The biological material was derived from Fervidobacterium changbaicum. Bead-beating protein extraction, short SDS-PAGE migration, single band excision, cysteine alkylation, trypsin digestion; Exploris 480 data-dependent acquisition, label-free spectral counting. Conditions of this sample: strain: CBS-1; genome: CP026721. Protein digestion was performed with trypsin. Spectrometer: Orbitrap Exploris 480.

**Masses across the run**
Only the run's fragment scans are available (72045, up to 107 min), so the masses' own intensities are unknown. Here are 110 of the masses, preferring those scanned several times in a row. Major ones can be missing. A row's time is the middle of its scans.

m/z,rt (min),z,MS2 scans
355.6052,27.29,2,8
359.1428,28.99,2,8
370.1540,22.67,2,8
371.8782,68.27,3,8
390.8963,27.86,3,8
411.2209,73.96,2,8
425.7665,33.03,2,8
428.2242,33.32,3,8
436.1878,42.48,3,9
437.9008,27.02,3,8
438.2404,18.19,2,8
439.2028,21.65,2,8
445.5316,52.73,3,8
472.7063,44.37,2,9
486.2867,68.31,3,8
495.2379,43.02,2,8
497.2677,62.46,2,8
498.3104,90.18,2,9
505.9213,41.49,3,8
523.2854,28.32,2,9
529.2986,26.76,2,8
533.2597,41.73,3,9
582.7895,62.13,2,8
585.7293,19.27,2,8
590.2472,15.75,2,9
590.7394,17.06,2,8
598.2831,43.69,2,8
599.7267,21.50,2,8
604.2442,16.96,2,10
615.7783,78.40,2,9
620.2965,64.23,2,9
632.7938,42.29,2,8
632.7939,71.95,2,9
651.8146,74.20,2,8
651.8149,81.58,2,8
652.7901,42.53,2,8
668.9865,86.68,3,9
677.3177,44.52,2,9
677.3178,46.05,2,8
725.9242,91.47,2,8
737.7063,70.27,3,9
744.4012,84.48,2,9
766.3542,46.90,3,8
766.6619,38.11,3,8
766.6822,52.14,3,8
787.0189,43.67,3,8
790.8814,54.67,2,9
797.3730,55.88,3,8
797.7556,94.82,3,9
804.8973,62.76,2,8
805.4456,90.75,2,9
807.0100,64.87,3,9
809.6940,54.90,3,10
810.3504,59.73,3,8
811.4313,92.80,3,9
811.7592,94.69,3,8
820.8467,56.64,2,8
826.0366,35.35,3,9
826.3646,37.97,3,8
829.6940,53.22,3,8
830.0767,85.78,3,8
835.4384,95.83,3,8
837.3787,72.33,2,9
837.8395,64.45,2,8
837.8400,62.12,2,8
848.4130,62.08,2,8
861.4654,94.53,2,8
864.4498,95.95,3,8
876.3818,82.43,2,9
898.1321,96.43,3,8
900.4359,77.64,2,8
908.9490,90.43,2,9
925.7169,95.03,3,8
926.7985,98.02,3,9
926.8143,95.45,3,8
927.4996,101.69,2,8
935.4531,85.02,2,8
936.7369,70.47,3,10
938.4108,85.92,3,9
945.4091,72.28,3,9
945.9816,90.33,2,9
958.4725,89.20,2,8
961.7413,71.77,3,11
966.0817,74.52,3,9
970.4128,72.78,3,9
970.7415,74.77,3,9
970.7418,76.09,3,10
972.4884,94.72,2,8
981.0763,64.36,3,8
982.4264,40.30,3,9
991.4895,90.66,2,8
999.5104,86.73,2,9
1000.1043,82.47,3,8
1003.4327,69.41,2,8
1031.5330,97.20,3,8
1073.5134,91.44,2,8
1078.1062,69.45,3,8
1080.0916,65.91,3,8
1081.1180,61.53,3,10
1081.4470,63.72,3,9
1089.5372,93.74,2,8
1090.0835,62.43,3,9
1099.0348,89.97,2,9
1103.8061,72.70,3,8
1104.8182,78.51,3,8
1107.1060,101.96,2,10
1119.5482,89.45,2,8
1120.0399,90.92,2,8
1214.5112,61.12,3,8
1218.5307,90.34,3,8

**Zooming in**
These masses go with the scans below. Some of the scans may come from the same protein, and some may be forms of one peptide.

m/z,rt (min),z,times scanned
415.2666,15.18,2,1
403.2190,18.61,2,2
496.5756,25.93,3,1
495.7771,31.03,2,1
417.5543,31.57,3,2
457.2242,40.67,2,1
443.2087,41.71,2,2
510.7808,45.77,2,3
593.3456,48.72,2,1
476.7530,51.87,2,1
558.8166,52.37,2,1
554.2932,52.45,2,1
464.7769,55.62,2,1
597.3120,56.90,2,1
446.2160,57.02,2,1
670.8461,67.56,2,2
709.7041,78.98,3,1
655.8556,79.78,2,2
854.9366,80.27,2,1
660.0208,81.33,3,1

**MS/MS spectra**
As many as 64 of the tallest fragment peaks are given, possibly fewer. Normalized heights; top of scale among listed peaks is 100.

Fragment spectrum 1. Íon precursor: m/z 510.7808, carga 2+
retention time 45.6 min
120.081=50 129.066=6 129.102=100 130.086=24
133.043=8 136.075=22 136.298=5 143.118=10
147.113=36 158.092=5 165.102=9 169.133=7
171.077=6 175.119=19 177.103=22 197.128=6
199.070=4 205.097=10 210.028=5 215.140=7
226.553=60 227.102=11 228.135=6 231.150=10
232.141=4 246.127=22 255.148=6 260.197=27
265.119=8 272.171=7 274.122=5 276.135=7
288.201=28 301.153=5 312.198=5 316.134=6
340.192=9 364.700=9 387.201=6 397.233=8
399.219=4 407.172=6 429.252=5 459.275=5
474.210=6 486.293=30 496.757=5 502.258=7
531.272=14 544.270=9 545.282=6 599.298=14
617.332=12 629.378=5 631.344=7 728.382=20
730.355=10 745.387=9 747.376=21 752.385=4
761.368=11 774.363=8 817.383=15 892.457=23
Rank 1: KFQMPEIK
Conf.: 99%
Lower-ranked matches: n/a
Labelled peaks:
- y1 +K, 147.113
- y2 +I, 260.197
- y4 +PE, 486.293
- y5 +M, 617.332
- y6 +Q, 745.387
- y7 +F, 892.457
- b6, 761.368
- y1-H2O, 129.102
- y1-NH3, 130.086
- b3-NH3, 387.201
- FQM internal, 407.172
- imm. F, 120.081

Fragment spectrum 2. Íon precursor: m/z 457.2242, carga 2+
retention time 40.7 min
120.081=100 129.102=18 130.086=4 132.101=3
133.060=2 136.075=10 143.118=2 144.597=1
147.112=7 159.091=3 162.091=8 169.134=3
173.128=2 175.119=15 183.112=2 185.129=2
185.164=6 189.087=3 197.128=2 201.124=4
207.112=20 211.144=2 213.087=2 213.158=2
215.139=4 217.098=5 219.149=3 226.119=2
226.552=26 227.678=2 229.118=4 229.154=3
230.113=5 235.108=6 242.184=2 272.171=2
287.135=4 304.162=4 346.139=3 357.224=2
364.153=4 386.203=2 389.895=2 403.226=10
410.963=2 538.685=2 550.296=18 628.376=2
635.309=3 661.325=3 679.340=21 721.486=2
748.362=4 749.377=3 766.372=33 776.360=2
Rank 1: FSEFVER
Conf.: 99%
Lower-ranked matches: n/a
Labelled peaks:
- y1 +R, 175.119
- y2 +E, 304.162
- y3 +V, 403.226
- y4 +F, 550.296
- y5 +E, 679.340
- y6 +S, 766.372
- b2 +FS, 235.108
- b3 +E, 364.153
- y2-NH3, 287.135
- y3-NH3, 386.203
- y5-H2O, 661.325
- y6-H2O, 748.362
- b2-H2O, 217.098
- b3-H2O, 346.139
- a2, 207.112
- VE-CO internal, 201.124
- VE internal, 229.118
- imm. F, 120.081

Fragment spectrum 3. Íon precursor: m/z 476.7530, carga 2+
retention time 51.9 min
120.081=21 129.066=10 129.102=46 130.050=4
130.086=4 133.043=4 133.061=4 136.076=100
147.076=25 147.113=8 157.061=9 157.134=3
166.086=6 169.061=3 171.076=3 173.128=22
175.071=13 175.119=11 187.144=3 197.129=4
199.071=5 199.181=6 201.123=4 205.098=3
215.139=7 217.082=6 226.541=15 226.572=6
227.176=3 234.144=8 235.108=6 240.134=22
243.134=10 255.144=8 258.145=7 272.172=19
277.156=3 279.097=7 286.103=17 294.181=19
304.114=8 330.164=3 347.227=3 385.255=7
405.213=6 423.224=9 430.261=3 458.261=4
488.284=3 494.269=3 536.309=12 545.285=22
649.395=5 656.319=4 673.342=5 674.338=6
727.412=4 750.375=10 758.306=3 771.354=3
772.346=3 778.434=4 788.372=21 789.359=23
Rank 1: SSEIIEKF
Conf.: 99%
Lower-ranked matches: n/a
Labelled peaks:
- y1 +F, 166.086
- y2 +K, 294.181
- y3 +E, 423.224
- y4 +I, 536.309
- y5 +I, 649.395
- y6 +E, 778.434
- b2 +SS, 175.071
- b3 +E, 304.114
- y2-NH3, 277.156
- y3-H2O, 405.213
- b2-H2O, 157.061
- b3-H2O, 286.103
- a2, 147.076
- SEI internal, 330.164
- imm. F, 120.081

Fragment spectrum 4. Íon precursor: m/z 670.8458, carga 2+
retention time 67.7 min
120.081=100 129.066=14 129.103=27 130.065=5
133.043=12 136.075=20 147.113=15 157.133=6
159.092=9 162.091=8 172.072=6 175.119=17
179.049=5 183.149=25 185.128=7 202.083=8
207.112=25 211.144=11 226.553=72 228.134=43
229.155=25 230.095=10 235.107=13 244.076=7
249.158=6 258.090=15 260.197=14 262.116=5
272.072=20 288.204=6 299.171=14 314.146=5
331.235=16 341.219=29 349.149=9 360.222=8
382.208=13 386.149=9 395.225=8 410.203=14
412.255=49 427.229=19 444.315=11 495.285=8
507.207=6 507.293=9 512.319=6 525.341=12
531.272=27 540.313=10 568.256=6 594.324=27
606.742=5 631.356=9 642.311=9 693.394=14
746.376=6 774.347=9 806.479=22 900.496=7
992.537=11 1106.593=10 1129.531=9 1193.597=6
Rank 1: FSNGELVSFNVK
Conf.: 99%
Lower-ranked matches: n/a
Labelled peaks:
- y1 +K, 147.113
- y3 +NV, 360.222
- y4 +F, 507.293
- y5 +S, 594.324
- y6 +V, 693.394
- y7 +L, 806.479
- y9 +GE, 992.537
- y10 +N, 1106.593
- y11 +S, 1193.597
- b2 +FS, 235.107
- b3 +N, 349.149
- y1-H2O, 129.103
- y2-NH3, 229.155
- y7-NH3^2+, 395.225
- a2, 207.112
- imm. F, 120.081

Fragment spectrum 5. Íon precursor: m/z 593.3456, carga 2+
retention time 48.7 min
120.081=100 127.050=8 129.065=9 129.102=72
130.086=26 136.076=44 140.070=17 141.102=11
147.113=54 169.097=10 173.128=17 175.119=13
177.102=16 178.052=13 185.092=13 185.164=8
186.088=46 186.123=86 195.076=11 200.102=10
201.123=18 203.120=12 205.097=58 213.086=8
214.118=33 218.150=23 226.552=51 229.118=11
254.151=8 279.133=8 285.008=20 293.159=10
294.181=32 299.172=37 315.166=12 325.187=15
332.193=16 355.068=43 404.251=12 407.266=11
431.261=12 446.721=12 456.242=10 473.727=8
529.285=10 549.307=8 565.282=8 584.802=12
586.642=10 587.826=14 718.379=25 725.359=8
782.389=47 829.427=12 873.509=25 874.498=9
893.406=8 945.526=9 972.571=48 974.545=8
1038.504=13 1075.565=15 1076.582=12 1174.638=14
Rank 1: NVVENLIKEK
Conf.: 60%
Lower-ranked matches: n/a
Labelled peaks:
- y1 +K, 147.113
- y3 +KE, 404.251
- y7, 873.509
- y8 +V, 972.571
- b2 +NV, 214.118
- y1-H2O, 129.102
- y1-NH3, 130.086
- a2, 186.123
- VENL internal, 456.242

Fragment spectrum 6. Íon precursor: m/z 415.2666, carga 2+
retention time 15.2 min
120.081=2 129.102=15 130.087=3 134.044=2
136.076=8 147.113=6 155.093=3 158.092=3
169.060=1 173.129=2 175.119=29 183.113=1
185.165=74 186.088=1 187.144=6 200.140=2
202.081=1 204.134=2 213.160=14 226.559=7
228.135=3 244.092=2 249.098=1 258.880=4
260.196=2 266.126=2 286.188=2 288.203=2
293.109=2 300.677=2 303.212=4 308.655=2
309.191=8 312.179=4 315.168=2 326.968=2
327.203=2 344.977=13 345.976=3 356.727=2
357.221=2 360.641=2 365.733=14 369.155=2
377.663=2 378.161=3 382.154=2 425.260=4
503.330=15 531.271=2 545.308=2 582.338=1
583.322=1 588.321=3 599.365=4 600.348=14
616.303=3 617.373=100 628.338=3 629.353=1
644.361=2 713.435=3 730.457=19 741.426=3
Rank 1: VINSLKR
Conf.: 65%
Lower-ranked matches: n/a
Labelled peaks:
- y1 +R, 175.119
- y2 +K, 303.212
- y4 +SL, 503.330
- y5 +N, 617.373
- y5^2+, 309.191
- y6 +I, 730.457
- y6^2+, 365.733
- b2 +VI, 213.160
- b3 +N, 327.203
- y1-NH3, 158.092
- y2-NH3, 286.188
- y5-H2O, 599.365
- y5-NH3, 600.348
- y5-NH3^2+, 300.677
- y6-NH3, 713.435
- y6-H2O^2+, 356.727
- y6-NH3^2+, 357.221
- a2, 185.165
- IN-CO internal, 200.140
- NS internal, 202.081
- IN internal, 228.135
- INS internal, 315.168

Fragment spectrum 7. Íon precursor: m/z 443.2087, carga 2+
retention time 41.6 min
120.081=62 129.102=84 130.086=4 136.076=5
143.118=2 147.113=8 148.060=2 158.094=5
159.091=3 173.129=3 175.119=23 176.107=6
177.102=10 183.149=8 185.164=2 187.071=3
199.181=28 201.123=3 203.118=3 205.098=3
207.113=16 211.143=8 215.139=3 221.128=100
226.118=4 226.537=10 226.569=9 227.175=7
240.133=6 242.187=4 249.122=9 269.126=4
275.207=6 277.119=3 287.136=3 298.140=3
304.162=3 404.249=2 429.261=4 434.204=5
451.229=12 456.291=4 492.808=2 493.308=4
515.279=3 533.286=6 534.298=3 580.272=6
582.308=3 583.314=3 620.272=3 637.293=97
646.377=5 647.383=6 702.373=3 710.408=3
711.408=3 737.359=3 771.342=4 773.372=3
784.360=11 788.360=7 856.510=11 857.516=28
Rank 1: TFGEFER
Conf.: 99%
Lower-ranked matches: n/a
Labelled peaks:
- y1 +R, 175.119
- y2 +E, 304.162
- y3 +F, 451.229
- y4 +E, 580.272
- y5 +G, 637.293
- y6 +F, 784.360
- b2 +TF, 249.122
- y1-NH3, 158.094
- y2-NH3, 287.136
- y5-NH3, 620.272
- a2, 221.128
- parent-H2O^2+, 434.204
- FG-CO internal, 177.102
- GE internal, 187.071
- FG internal, 205.098
- EF internal, 277.119
- imm. F, 120.081

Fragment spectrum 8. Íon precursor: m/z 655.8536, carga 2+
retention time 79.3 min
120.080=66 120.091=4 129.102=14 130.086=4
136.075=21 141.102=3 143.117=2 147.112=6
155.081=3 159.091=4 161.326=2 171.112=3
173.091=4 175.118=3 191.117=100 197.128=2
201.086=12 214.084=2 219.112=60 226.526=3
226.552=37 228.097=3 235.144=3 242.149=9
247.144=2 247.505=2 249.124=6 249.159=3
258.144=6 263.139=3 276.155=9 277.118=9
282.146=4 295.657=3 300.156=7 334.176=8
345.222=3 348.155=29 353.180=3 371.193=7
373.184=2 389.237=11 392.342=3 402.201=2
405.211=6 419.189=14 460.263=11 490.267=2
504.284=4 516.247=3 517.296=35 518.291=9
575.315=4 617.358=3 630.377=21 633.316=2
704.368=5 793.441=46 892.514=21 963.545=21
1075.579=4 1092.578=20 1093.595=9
Rank 1: AFEAVYLGALEK
Conf.: 99%
Lower-ranked matches: n/a
Labelled peaks:
- y1 +K, 147.112
- y2 +E, 276.155
- y3 +L, 389.237
- y5 +GA, 517.296
- y6 +L, 630.377
- y7 +Y, 793.441
- y8 +V, 892.514
- y9 +A, 963.545
- y10 +E, 1092.578
- b2 +AF, 219.112
- b3 +E, 348.155
- b4 +A, 419.189
- y1-H2O, 129.102
- y1-NH3, 130.086
- y2-H2O, 258.144
- a2, 191.117
- AV-CO internal, 143.117
- AV internal, 171.112
- EA-CO internal, 173.091
- EA internal, 201.086
- VY-CO internal, 235.144
- LGA internal, 242.149
- FE-CO internal, 249.124
- VY internal, 263.139
- FE internal, 277.118
- EAV-H2O internal, 282.146
- EAV internal, 300.156
- AVY internal, 334.176
- GALE internal, 371.193
- YLGA internal, 405.211
- imm. F, 120.080
- imm. Y, 136.075

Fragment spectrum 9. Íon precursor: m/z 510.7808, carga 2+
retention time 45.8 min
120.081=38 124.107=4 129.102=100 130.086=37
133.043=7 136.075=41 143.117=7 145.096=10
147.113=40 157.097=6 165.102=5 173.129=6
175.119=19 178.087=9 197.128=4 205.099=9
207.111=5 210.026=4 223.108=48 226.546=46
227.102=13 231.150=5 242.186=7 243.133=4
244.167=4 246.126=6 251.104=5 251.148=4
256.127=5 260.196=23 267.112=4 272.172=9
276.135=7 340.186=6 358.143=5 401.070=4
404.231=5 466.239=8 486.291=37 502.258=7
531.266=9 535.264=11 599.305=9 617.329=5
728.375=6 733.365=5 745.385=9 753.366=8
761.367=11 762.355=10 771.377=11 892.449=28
The same precursor as scan 1 and at about the same time. Recurring here: that scan's b6, y1, y2, y4, y5, y6 and y7.
Rank 1: KFQMPEIK
Conf.: 99%
Lower-ranked matches: n/a
Labelled peaks:
- y1 +K, 147.113
- y2 +I, 260.196
- y4 +PE, 486.291
- y5 +M, 617.329
- y6 +Q, 745.385
- y7 +F, 892.449
- b3 +KFQ, 404.231
- b4 +M, 535.264
- b6 +PE, 761.367
- y1-H2O, 129.102
- y1-NH3, 130.086
- y2-H2O, 242.186
- y6-NH3, 728.375
- a6, 733.365
- parent-NH3^2+, 502.258
- PEI internal, 340.186
- MPE internal, 358.143
- imm. F, 120.081

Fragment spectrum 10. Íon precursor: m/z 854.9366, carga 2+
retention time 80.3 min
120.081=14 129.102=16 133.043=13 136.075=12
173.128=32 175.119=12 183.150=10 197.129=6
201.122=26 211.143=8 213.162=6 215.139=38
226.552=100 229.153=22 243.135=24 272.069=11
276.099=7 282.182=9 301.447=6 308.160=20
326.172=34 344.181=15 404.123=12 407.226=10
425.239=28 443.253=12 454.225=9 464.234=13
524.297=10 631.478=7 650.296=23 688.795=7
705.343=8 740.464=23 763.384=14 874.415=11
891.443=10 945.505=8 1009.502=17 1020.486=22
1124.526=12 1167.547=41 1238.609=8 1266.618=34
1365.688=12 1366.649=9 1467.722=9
Rank 1: EITVVFEQLGESTEK
Conf.: 99%
Lower-ranked matches: n/a
Labelled peaks:
- y4, 464.234
- y6 +GE, 650.296
- y7 +L, 763.384
- y8 +Q, 891.443
- y9 +E, 1020.486
- y10 +F, 1167.547
- y11 +V, 1266.618
- y12 +V, 1365.688
- b2 +EI, 243.135
- b3 +T, 344.181
- b4 +V, 443.253
- y1-H2O, 129.102
- y8-NH3, 874.415
- b3-H2O, 326.172
- b4-H2O, 425.239
- a2, 215.139
- TV-CO internal, 173.128
- TV internal, 201.122
- imm. F, 120.081

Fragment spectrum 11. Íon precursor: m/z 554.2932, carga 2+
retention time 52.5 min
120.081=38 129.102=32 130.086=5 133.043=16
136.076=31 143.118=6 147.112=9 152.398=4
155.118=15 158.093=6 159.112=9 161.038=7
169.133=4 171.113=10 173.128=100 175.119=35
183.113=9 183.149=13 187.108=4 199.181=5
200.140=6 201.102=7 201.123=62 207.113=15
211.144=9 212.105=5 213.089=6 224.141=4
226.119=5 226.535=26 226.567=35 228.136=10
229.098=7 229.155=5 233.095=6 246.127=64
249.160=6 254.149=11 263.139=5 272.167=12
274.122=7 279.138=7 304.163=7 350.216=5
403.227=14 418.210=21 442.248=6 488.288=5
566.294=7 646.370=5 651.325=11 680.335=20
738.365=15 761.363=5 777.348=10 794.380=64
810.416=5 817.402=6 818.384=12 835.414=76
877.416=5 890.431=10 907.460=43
Rank 1: SLLNNYVER
Conf.: 99%
Lower-ranked matches: n/a
Labelled peaks:
- y1 +R, 175.119
- y2 +E, 304.163
- y3 +V, 403.227
- y4 +Y, 566.294
- y5 +N, 680.335
- y6 +N, 794.380
- y7 +L, 907.460
- b2 +SL, 201.123
- y1-NH3, 158.093
- y6-NH3, 777.348
- y7-NH3, 890.431
- b2-H2O, 183.113
- a2, 173.128
- LN-CO internal, 200.140
- LN internal, 228.136
- YV internal, 263.139
- imm. Y, 136.076

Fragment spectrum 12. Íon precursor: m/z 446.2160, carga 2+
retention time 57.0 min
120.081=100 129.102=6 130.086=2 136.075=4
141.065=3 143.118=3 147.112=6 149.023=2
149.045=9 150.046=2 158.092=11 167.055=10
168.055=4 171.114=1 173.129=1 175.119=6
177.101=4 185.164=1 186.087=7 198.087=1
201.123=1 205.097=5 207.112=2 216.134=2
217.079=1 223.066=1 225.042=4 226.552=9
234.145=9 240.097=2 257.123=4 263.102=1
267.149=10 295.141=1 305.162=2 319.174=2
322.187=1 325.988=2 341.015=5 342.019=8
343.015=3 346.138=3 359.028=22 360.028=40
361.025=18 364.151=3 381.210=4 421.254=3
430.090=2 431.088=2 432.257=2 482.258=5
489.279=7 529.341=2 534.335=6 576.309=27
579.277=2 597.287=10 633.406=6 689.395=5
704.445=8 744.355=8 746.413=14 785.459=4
Rank 1: FFDTFSK
Conf.: 95%
Lower-ranked matches: n/a
Labelled peaks:
- y1 +K, 147.112
- y2 +S, 234.145
- y3 +F, 381.210
- y4 +T, 482.258
- y5 +D, 597.287
- y6 +F, 744.355
- b2 +FF, 295.141
- y1-H2O, 129.102
- y1-NH3, 130.086
- y2-H2O, 216.134
- y5-H2O, 579.277
- a2, 267.149
- FDT-H2O internal, 346.138
- FDT internal, 364.151
- imm. F, 120.081

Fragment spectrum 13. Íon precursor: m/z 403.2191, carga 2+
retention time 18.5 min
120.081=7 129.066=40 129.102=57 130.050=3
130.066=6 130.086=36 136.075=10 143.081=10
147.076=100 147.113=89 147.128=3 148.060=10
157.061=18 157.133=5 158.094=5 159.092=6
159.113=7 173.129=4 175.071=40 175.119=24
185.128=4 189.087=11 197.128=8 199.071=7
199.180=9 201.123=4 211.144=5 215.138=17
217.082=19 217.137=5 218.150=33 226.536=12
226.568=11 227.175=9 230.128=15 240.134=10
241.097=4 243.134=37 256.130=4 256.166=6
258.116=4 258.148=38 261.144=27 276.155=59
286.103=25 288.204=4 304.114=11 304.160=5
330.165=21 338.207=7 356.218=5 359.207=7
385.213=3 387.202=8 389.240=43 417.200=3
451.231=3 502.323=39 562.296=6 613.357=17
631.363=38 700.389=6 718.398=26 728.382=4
Against scan 3, the neutral mass is about 147.07 Da lighter. Recurring here: that scan's b2 and b3. Shifted by that mass: that scan's y2 to 147.113 (y1 here), y3 to 276.155 (y2 here), y4 to 389.240 (y3 here), y5 to 502.323 (y4 here), y6 to 631.363 (y5 here).
Rank 1: SSEIIEK
Conf.: 99%
Lower-ranked matches: n/a
Labelled peaks:
- y1 +K, 147.113
- y2 +E, 276.155
- y3 +I, 389.240
- y4 +I, 502.323
- y5 +E, 631.363
- y6 +S, 718.398
- b2 +SS, 175.071
- b3 +E, 304.114
- b4 +I, 417.200
- y1-H2O, 129.102
- y1-NH3, 130.086
- y2-H2O, 258.148
- y5-H2O, 613.357
- y6-H2O, 700.389
- b2-H2O, 157.061
- b3-H2O, 286.103
- a2, 147.076
- SE-CO internal, 189.087
- SE-H2O internal, 199.071
- II-CO internal, 199.180
- EI-CO internal, 215.138
- SE internal, 217.082
- II internal, 227.175
- EI internal, 243.134
- SEI internal, 330.165
- EII-H2O internal, 338.207
- EII internal, 356.218

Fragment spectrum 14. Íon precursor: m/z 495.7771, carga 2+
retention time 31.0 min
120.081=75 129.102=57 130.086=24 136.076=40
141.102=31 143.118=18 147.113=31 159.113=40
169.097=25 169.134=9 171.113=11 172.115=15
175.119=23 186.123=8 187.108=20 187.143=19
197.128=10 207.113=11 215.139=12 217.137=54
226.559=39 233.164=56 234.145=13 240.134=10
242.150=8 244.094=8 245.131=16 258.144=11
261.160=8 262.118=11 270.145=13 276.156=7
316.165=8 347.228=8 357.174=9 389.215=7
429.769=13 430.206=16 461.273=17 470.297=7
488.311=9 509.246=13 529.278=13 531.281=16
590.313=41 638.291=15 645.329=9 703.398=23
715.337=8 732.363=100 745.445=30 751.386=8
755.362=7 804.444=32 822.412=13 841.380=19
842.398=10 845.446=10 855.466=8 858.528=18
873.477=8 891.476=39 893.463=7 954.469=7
Rank 1: VSTIENLSK
Conf.: 99%
Lower-ranked matches: n/a
Labelled peaks:
- y1 +K, 147.113
- y2 +S, 234.145
- y3 +L, 347.228
- y4 +N, 461.273
- y5 +E, 590.313
- y6 +I, 703.398
- y7 +T, 804.444
- y8 +S, 891.476
- b2 +VS, 187.108
- y1-H2O, 129.102
- y1-NH3, 130.086
- b2-H2O, 169.097
- b3-H2O, 270.145
- a2, 159.113
- IEN internal, 357.174

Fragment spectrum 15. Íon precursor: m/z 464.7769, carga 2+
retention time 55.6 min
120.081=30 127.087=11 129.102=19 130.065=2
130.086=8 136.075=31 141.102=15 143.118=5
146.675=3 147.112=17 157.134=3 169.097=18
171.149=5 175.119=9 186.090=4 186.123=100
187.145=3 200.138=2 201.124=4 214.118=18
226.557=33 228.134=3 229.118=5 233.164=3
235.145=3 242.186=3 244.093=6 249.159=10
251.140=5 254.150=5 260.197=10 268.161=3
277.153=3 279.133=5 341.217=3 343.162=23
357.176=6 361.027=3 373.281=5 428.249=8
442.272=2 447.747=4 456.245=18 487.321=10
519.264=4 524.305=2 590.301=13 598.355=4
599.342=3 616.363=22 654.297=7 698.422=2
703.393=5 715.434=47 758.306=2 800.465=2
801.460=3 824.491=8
Rank 1: NVVENLIK
Conf.: 99%
Lower-ranked matches: n/a
Labelled peaks:
- y1 +K, 147.112
- y2 +I, 260.197
- y3 +L, 373.281
- y4 +N, 487.321
- y5 +E, 616.363
- y6 +V, 715.434
- b2 +NV, 214.118
- y1-H2O, 129.102
- y1-NH3, 130.086
- y2-H2O, 242.186
- y5-H2O, 598.355
- y5-NH3, 599.342
- a2, 186.123
- NL-CO internal, 200.138
- VE-CO internal, 201.124
- NL internal, 228.134
- VE internal, 229.118
- EN internal, 244.093
- NLI internal, 341.217
- VEN internal, 343.162
- ENL internal, 357.176
- VENL internal, 456.245

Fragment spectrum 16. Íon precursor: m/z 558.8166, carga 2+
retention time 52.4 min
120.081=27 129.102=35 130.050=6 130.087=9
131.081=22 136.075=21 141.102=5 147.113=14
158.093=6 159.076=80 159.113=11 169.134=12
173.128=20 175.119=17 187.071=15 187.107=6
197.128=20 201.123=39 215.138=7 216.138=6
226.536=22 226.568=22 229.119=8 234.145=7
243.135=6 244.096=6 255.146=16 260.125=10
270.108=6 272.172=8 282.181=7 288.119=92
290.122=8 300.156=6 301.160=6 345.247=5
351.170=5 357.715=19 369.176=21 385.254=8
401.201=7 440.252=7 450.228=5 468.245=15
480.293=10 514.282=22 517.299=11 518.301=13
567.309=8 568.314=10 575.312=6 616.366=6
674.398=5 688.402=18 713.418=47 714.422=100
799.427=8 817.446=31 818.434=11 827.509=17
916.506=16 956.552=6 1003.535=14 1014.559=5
Rank 1: LSVEINNLSK
Conf.: 99%
Lower-ranked matches: n/a
Labelled peaks:
- y1 +K, 147.113
- y2 +S, 234.145
- y5 +NNL, 575.312
- y6 +I, 688.402
- y7 +E, 817.446
- y8 +V, 916.506
- y9 +S, 1003.535
- b2 +LS, 201.123
- y1-H2O, 129.102
- y1-NH3, 130.087
- y2-H2O, 216.138
- y7-H2O, 799.427
- b3-H2O, 282.181
- a2, 173.128
Further peaks fit a co-eluting peptide: TGELPVGDVVK (2+, m/z 557.31): b2 159.076, b3 288.119, b4 401.201, y5 517.299, y6 616.366, y7 713.418

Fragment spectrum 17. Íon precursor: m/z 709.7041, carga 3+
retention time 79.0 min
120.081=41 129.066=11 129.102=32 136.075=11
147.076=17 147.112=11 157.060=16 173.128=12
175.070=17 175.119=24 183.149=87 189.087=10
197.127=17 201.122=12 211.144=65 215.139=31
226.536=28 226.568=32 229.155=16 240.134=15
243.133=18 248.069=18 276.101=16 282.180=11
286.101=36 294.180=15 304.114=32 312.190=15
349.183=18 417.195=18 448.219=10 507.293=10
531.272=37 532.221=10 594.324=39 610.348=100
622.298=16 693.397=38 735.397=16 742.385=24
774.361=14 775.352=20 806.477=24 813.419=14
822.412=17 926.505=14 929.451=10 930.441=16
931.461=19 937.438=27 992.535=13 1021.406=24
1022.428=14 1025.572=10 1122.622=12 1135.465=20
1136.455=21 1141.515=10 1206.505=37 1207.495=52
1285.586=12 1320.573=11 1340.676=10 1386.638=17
Compared with scan 4, this peptide measures about 786.41 Da heavier. Shared peaks include scan 4's y1, y4, y5, y6, y7 and y9.
Rank 1: SSEIIEKFSNGELVSFNVK
Conf.: 99%
Lower-ranked matches: n/a
Labelled peaks:
- y1 +K, 147.112
- y4 +FNV, 507.293
- y5 +S, 594.324
- y6 +V, 693.397
- y7 +L, 806.477
- y9 +GE, 992.535
- y12 +FSN, 1340.676
- b2 +SS, 175.070
- b3 +E, 304.114
- b4 +I, 417.195
- y1-H2O, 129.102
- y2-NH3, 229.155
- b2-H2O, 157.060
- b3-H2O, 286.101
- a2, 147.076
- VSFN internal, 448.219
- imm. F, 120.081

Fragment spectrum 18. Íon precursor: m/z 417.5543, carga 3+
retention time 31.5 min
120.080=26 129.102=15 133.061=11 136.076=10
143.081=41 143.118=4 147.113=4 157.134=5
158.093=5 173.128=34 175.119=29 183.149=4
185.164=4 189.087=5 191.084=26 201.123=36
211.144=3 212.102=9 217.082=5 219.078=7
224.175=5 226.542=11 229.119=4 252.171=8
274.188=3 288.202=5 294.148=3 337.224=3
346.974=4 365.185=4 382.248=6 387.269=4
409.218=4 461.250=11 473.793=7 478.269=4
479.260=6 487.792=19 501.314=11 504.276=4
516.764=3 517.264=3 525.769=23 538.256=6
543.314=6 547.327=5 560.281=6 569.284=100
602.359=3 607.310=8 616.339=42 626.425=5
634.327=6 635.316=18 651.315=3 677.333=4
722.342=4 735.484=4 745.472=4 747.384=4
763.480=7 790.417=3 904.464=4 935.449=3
Rank 1: LSENLREYAR
Conf.: 95%
Lower-ranked matches: n/a
Labelled peaks:
- y1 +R, 175.119
- y3 +YA, 409.218
- y4 +E, 538.256
- y7^2+ +NLR, 461.250
- y8^2+ +E, 525.769
- y9^2+ +S, 569.284
- b2 +LS, 201.123
- y1-NH3, 158.093
- y5-NH3, 677.333
- y6-NH3, 790.417
- y7-NH3, 904.464
- y8-H2O^2+, 516.764
- y9-H2O^2+, 560.281
- a2, 173.128
- SE-CO internal, 189.087
- SE internal, 217.082
- imm. Y, 136.076
- y8-H2O^2+ isotope, 517.264
Further peaks fit a co-eluting peptide: SMDNLVR (2+, m/z 417.71): b2 219.078, y2 274.188, y3 387.269, y4 501.314, y5 616.339, y6 747.384

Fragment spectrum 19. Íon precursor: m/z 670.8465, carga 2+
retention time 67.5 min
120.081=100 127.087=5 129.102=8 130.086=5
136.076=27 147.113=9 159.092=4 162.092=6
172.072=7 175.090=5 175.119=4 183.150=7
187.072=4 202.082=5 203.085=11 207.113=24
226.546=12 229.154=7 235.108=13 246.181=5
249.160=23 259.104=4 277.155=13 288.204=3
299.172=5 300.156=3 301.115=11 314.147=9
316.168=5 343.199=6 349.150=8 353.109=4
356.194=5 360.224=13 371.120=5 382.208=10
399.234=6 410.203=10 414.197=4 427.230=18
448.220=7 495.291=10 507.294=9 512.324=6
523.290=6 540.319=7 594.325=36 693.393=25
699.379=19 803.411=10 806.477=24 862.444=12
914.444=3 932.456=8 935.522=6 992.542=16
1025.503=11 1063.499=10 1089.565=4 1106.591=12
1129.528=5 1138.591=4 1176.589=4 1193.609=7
Same precursor as scan 4 and at about the same time. Shared peaks include scan 4's y3, y4, y5, y6, y7, y9, y10 and y11.
Rank 1: FSNGELVSFNVK
Conf.: 99%
Lower-ranked matches: n/a
Labelled peaks:
- y1 +K, 147.113
- y2 +V, 246.181
- y3 +N, 360.224
- y4 +F, 507.294
- y5 +S, 594.325
- y6 +V, 693.393
- y7 +L, 806.477
- y8 +E, 935.522
- y9 +G, 992.542
- y10 +N, 1106.591
- y11 +S, 1193.609
- b2 +FS, 235.108
- b3 +N, 349.150
- y1-H2O, 129.102
- y1-NH3, 130.086
- y2-NH3, 229.154
- y3-NH3, 343.199
- y10-NH3, 1089.565
- a2, 207.113
- NG internal, 172.072
- GE internal, 187.072
- SN internal, 202.082
- SNG internal, 259.104
- GEL internal, 300.156
- NGE internal, 301.115
- NGEL internal, 414.197
- VSFN internal, 448.220
- imm. F, 120.081

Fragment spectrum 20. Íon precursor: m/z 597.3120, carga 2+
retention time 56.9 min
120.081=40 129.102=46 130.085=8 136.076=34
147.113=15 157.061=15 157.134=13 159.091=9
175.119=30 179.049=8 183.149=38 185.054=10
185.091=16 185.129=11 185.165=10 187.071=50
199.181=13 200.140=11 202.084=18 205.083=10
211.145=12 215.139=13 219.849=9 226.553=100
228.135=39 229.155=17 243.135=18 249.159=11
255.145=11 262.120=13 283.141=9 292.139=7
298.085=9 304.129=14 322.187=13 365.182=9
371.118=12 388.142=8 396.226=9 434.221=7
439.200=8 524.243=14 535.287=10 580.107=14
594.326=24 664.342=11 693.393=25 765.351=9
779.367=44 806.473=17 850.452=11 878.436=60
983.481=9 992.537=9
Relative to scan 4, the neutral mass is about 147.07 Da lighter. Shared peaks include that scan's y1, y5, y6, y7 and y9. Moved by the same mass: that scan's b3 to 202.084 (b2 here).
Rank 1: SNGELVSFNVK
Conf.: 99%
Lower-ranked matches: n/a
Labelled peaks:
- y1 +K, 147.113
- y5, 594.326
- y6 +V, 693.393
- y7 +L, 806.473
- y9 +GE, 992.537
- b2 +SN, 202.084
- b4 +GE, 388.142
- y1-H2O, 129.102
- y1-NH3, 130.085
- y2-NH3, 229.155
- b2-NH3, 185.054
- b4-NH3, 371.118
- imm. F, 120.081

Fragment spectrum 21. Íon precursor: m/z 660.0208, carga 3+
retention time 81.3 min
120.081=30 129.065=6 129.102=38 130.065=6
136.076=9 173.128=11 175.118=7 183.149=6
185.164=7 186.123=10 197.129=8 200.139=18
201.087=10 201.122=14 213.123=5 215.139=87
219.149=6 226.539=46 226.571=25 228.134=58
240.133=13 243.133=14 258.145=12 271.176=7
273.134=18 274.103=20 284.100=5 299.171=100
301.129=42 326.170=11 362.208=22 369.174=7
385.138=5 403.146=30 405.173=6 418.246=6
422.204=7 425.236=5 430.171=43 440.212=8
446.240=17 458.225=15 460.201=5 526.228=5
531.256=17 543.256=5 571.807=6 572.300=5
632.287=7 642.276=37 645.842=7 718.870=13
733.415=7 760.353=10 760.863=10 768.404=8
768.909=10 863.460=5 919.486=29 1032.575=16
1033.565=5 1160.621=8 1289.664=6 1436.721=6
Against scan 10, this peptide measures about 269.18 Da heavier. The peaks in common include scan 10's b2. Shifted by that mass: that scan's y4 to 733.415 (y6 here), y6 to 919.486 (y8 here), y8 to 1160.621 (y10 here), y9 to 1289.664 (y11 here), y10 to 1436.721 (y12 here).
Rank 1: EITVVFEQLGESTEKLR
Conf.: 99%
Lower-ranked matches: n/a
Labelled peaks:
- y1 +R, 175.118
- y6, 733.415
- y8 +GE, 919.486
- y10 +QL, 1160.621
- y11 +E, 1289.664
- y12 +F, 1436.721
- y12^2+, 718.870
- y13^2+ +V, 768.404
- b2 +EI, 243.133
- y2-NH3, 271.176
- y3-NH3^2+, 200.139
- y10-H2O^2+, 571.807
- y10-NH3^2+, 572.300
- b3-H2O, 326.170
- b4-H2O, 425.236
- a2, 215.139
- GES internal, 274.103
- QLG internal, 299.171
- FEQ internal, 405.173
- imm. F, 120.081
- y13^2+ isotope, 768.909

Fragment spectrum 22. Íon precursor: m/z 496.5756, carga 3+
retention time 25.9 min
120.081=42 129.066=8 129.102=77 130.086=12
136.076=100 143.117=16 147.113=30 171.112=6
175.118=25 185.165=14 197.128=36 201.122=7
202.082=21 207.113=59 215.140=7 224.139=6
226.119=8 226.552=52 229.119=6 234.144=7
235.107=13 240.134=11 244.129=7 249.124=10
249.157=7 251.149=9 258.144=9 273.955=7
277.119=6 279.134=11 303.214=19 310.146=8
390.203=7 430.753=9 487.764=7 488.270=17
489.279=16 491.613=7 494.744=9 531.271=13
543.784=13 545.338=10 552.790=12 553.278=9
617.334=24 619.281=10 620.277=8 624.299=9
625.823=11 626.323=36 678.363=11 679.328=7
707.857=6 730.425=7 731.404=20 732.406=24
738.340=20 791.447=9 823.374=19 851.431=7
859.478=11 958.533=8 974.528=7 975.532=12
Rank 1: QLEEHINAYNEK
Conf.: 98%
Lower-ranked matches: n/a
Labelled peaks:
- y1 +K, 147.113
- y3 +NE, 390.203
- y5 +AY, 624.299
- y6 +N, 738.340
- y7 +I, 851.431
- y8^2+ +H, 494.744
- y1-H2O, 129.102
- y1-NH3, 130.086
- y2-H2O, 258.144
- b2-H2O, 224.139
- b5-H2O, 619.281
- b5-NH3, 620.277
- b5-H2O^2+, 310.146
- imm. Y, 136.076

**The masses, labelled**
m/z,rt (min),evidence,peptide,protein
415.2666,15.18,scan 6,VINSLKR (uncertain),"Methyl-accepting chemotaxis protein (A0ABX5QU92), if the peptide is right"
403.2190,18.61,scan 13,SSEIIEK,Methyl-accepting chemotaxis protein (A0ABX5QU92)
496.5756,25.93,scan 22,QLEEHINAYNEK,Methyl-accepting chemotaxis protein (A0ABX5QU92)
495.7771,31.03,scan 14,VSTIENLSK,Methyl-accepting chemotaxis protein (A0ABX5QU92)
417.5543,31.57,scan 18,LSENLREYAR,Methyl-accepting chemotaxis protein (A0ABX5QU92)
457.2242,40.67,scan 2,FSEFVER,Methyl-accepting chemotaxis protein (A0ABX5QU92)
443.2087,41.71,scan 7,TFGEFER,Methyl-accepting chemotaxis protein (A0ABX5QU92)
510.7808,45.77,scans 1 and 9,KFQMPEIK,Methyl-accepting chemotaxis protein (A0ABX5QU92)
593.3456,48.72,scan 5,NVVENLIKEK (uncertain),"Methyl-accepting chemotaxis protein (A0ABX5QU92), if the peptide is right"
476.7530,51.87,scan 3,SSEIIEKF,Methyl-accepting chemotaxis protein (A0ABX5QU92)
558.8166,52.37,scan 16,LSVEINNLSK,Methyl-accepting chemotaxis protein (A0ABX5QU92)
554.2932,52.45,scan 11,SLLNNYVER,Methyl-accepting chemotaxis protein (A0ABX5QU92)
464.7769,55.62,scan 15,NVVENLIK,Methyl-accepting chemotaxis protein (A0ABX5QU92)
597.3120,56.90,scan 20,SNGELVSFNVK,Methyl-accepting chemotaxis protein (A0ABX5QU92)
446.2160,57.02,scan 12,FFDTFSK,Methyl-accepting chemotaxis protein (A0ABX5QU92)
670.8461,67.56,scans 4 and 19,FSNGELVSFNVK,Methyl-accepting chemotaxis protein (A0ABX5QU92)
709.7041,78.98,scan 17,SSEIIEKFSNGELVSFNVK,Methyl-accepting chemotaxis protein (A0ABX5QU92)
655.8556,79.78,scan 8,AFEAVYLGALEK,Methyl-accepting chemotaxis protein (A0ABX5QU92)
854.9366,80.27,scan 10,EITVVFEQLGESTEK,Methyl-accepting chemotaxis protein (A0ABX5QU92)
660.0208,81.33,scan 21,EITVVFEQLGESTEKLR,Methyl-accepting chemotaxis protein (A0ABX5QU92)

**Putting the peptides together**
- Scans 1, 2, 3, 4, 7, 8, 9, 10, 11, 12, 13, 14, 15, 16, 17, 18, 19, 20, 21 and 22: 18 peptides of Methyl-accepting chemotaxis protein (CBS1_08995, A0ABX5QU92). These scans cover residues 55-73, 88-99, 106-113, 116-124, 148-156, 359-366, 414-439, 447-456, 486-492, 622-631 and 730-746 of its 762 residues. Scans 5 and 6 may belong here too.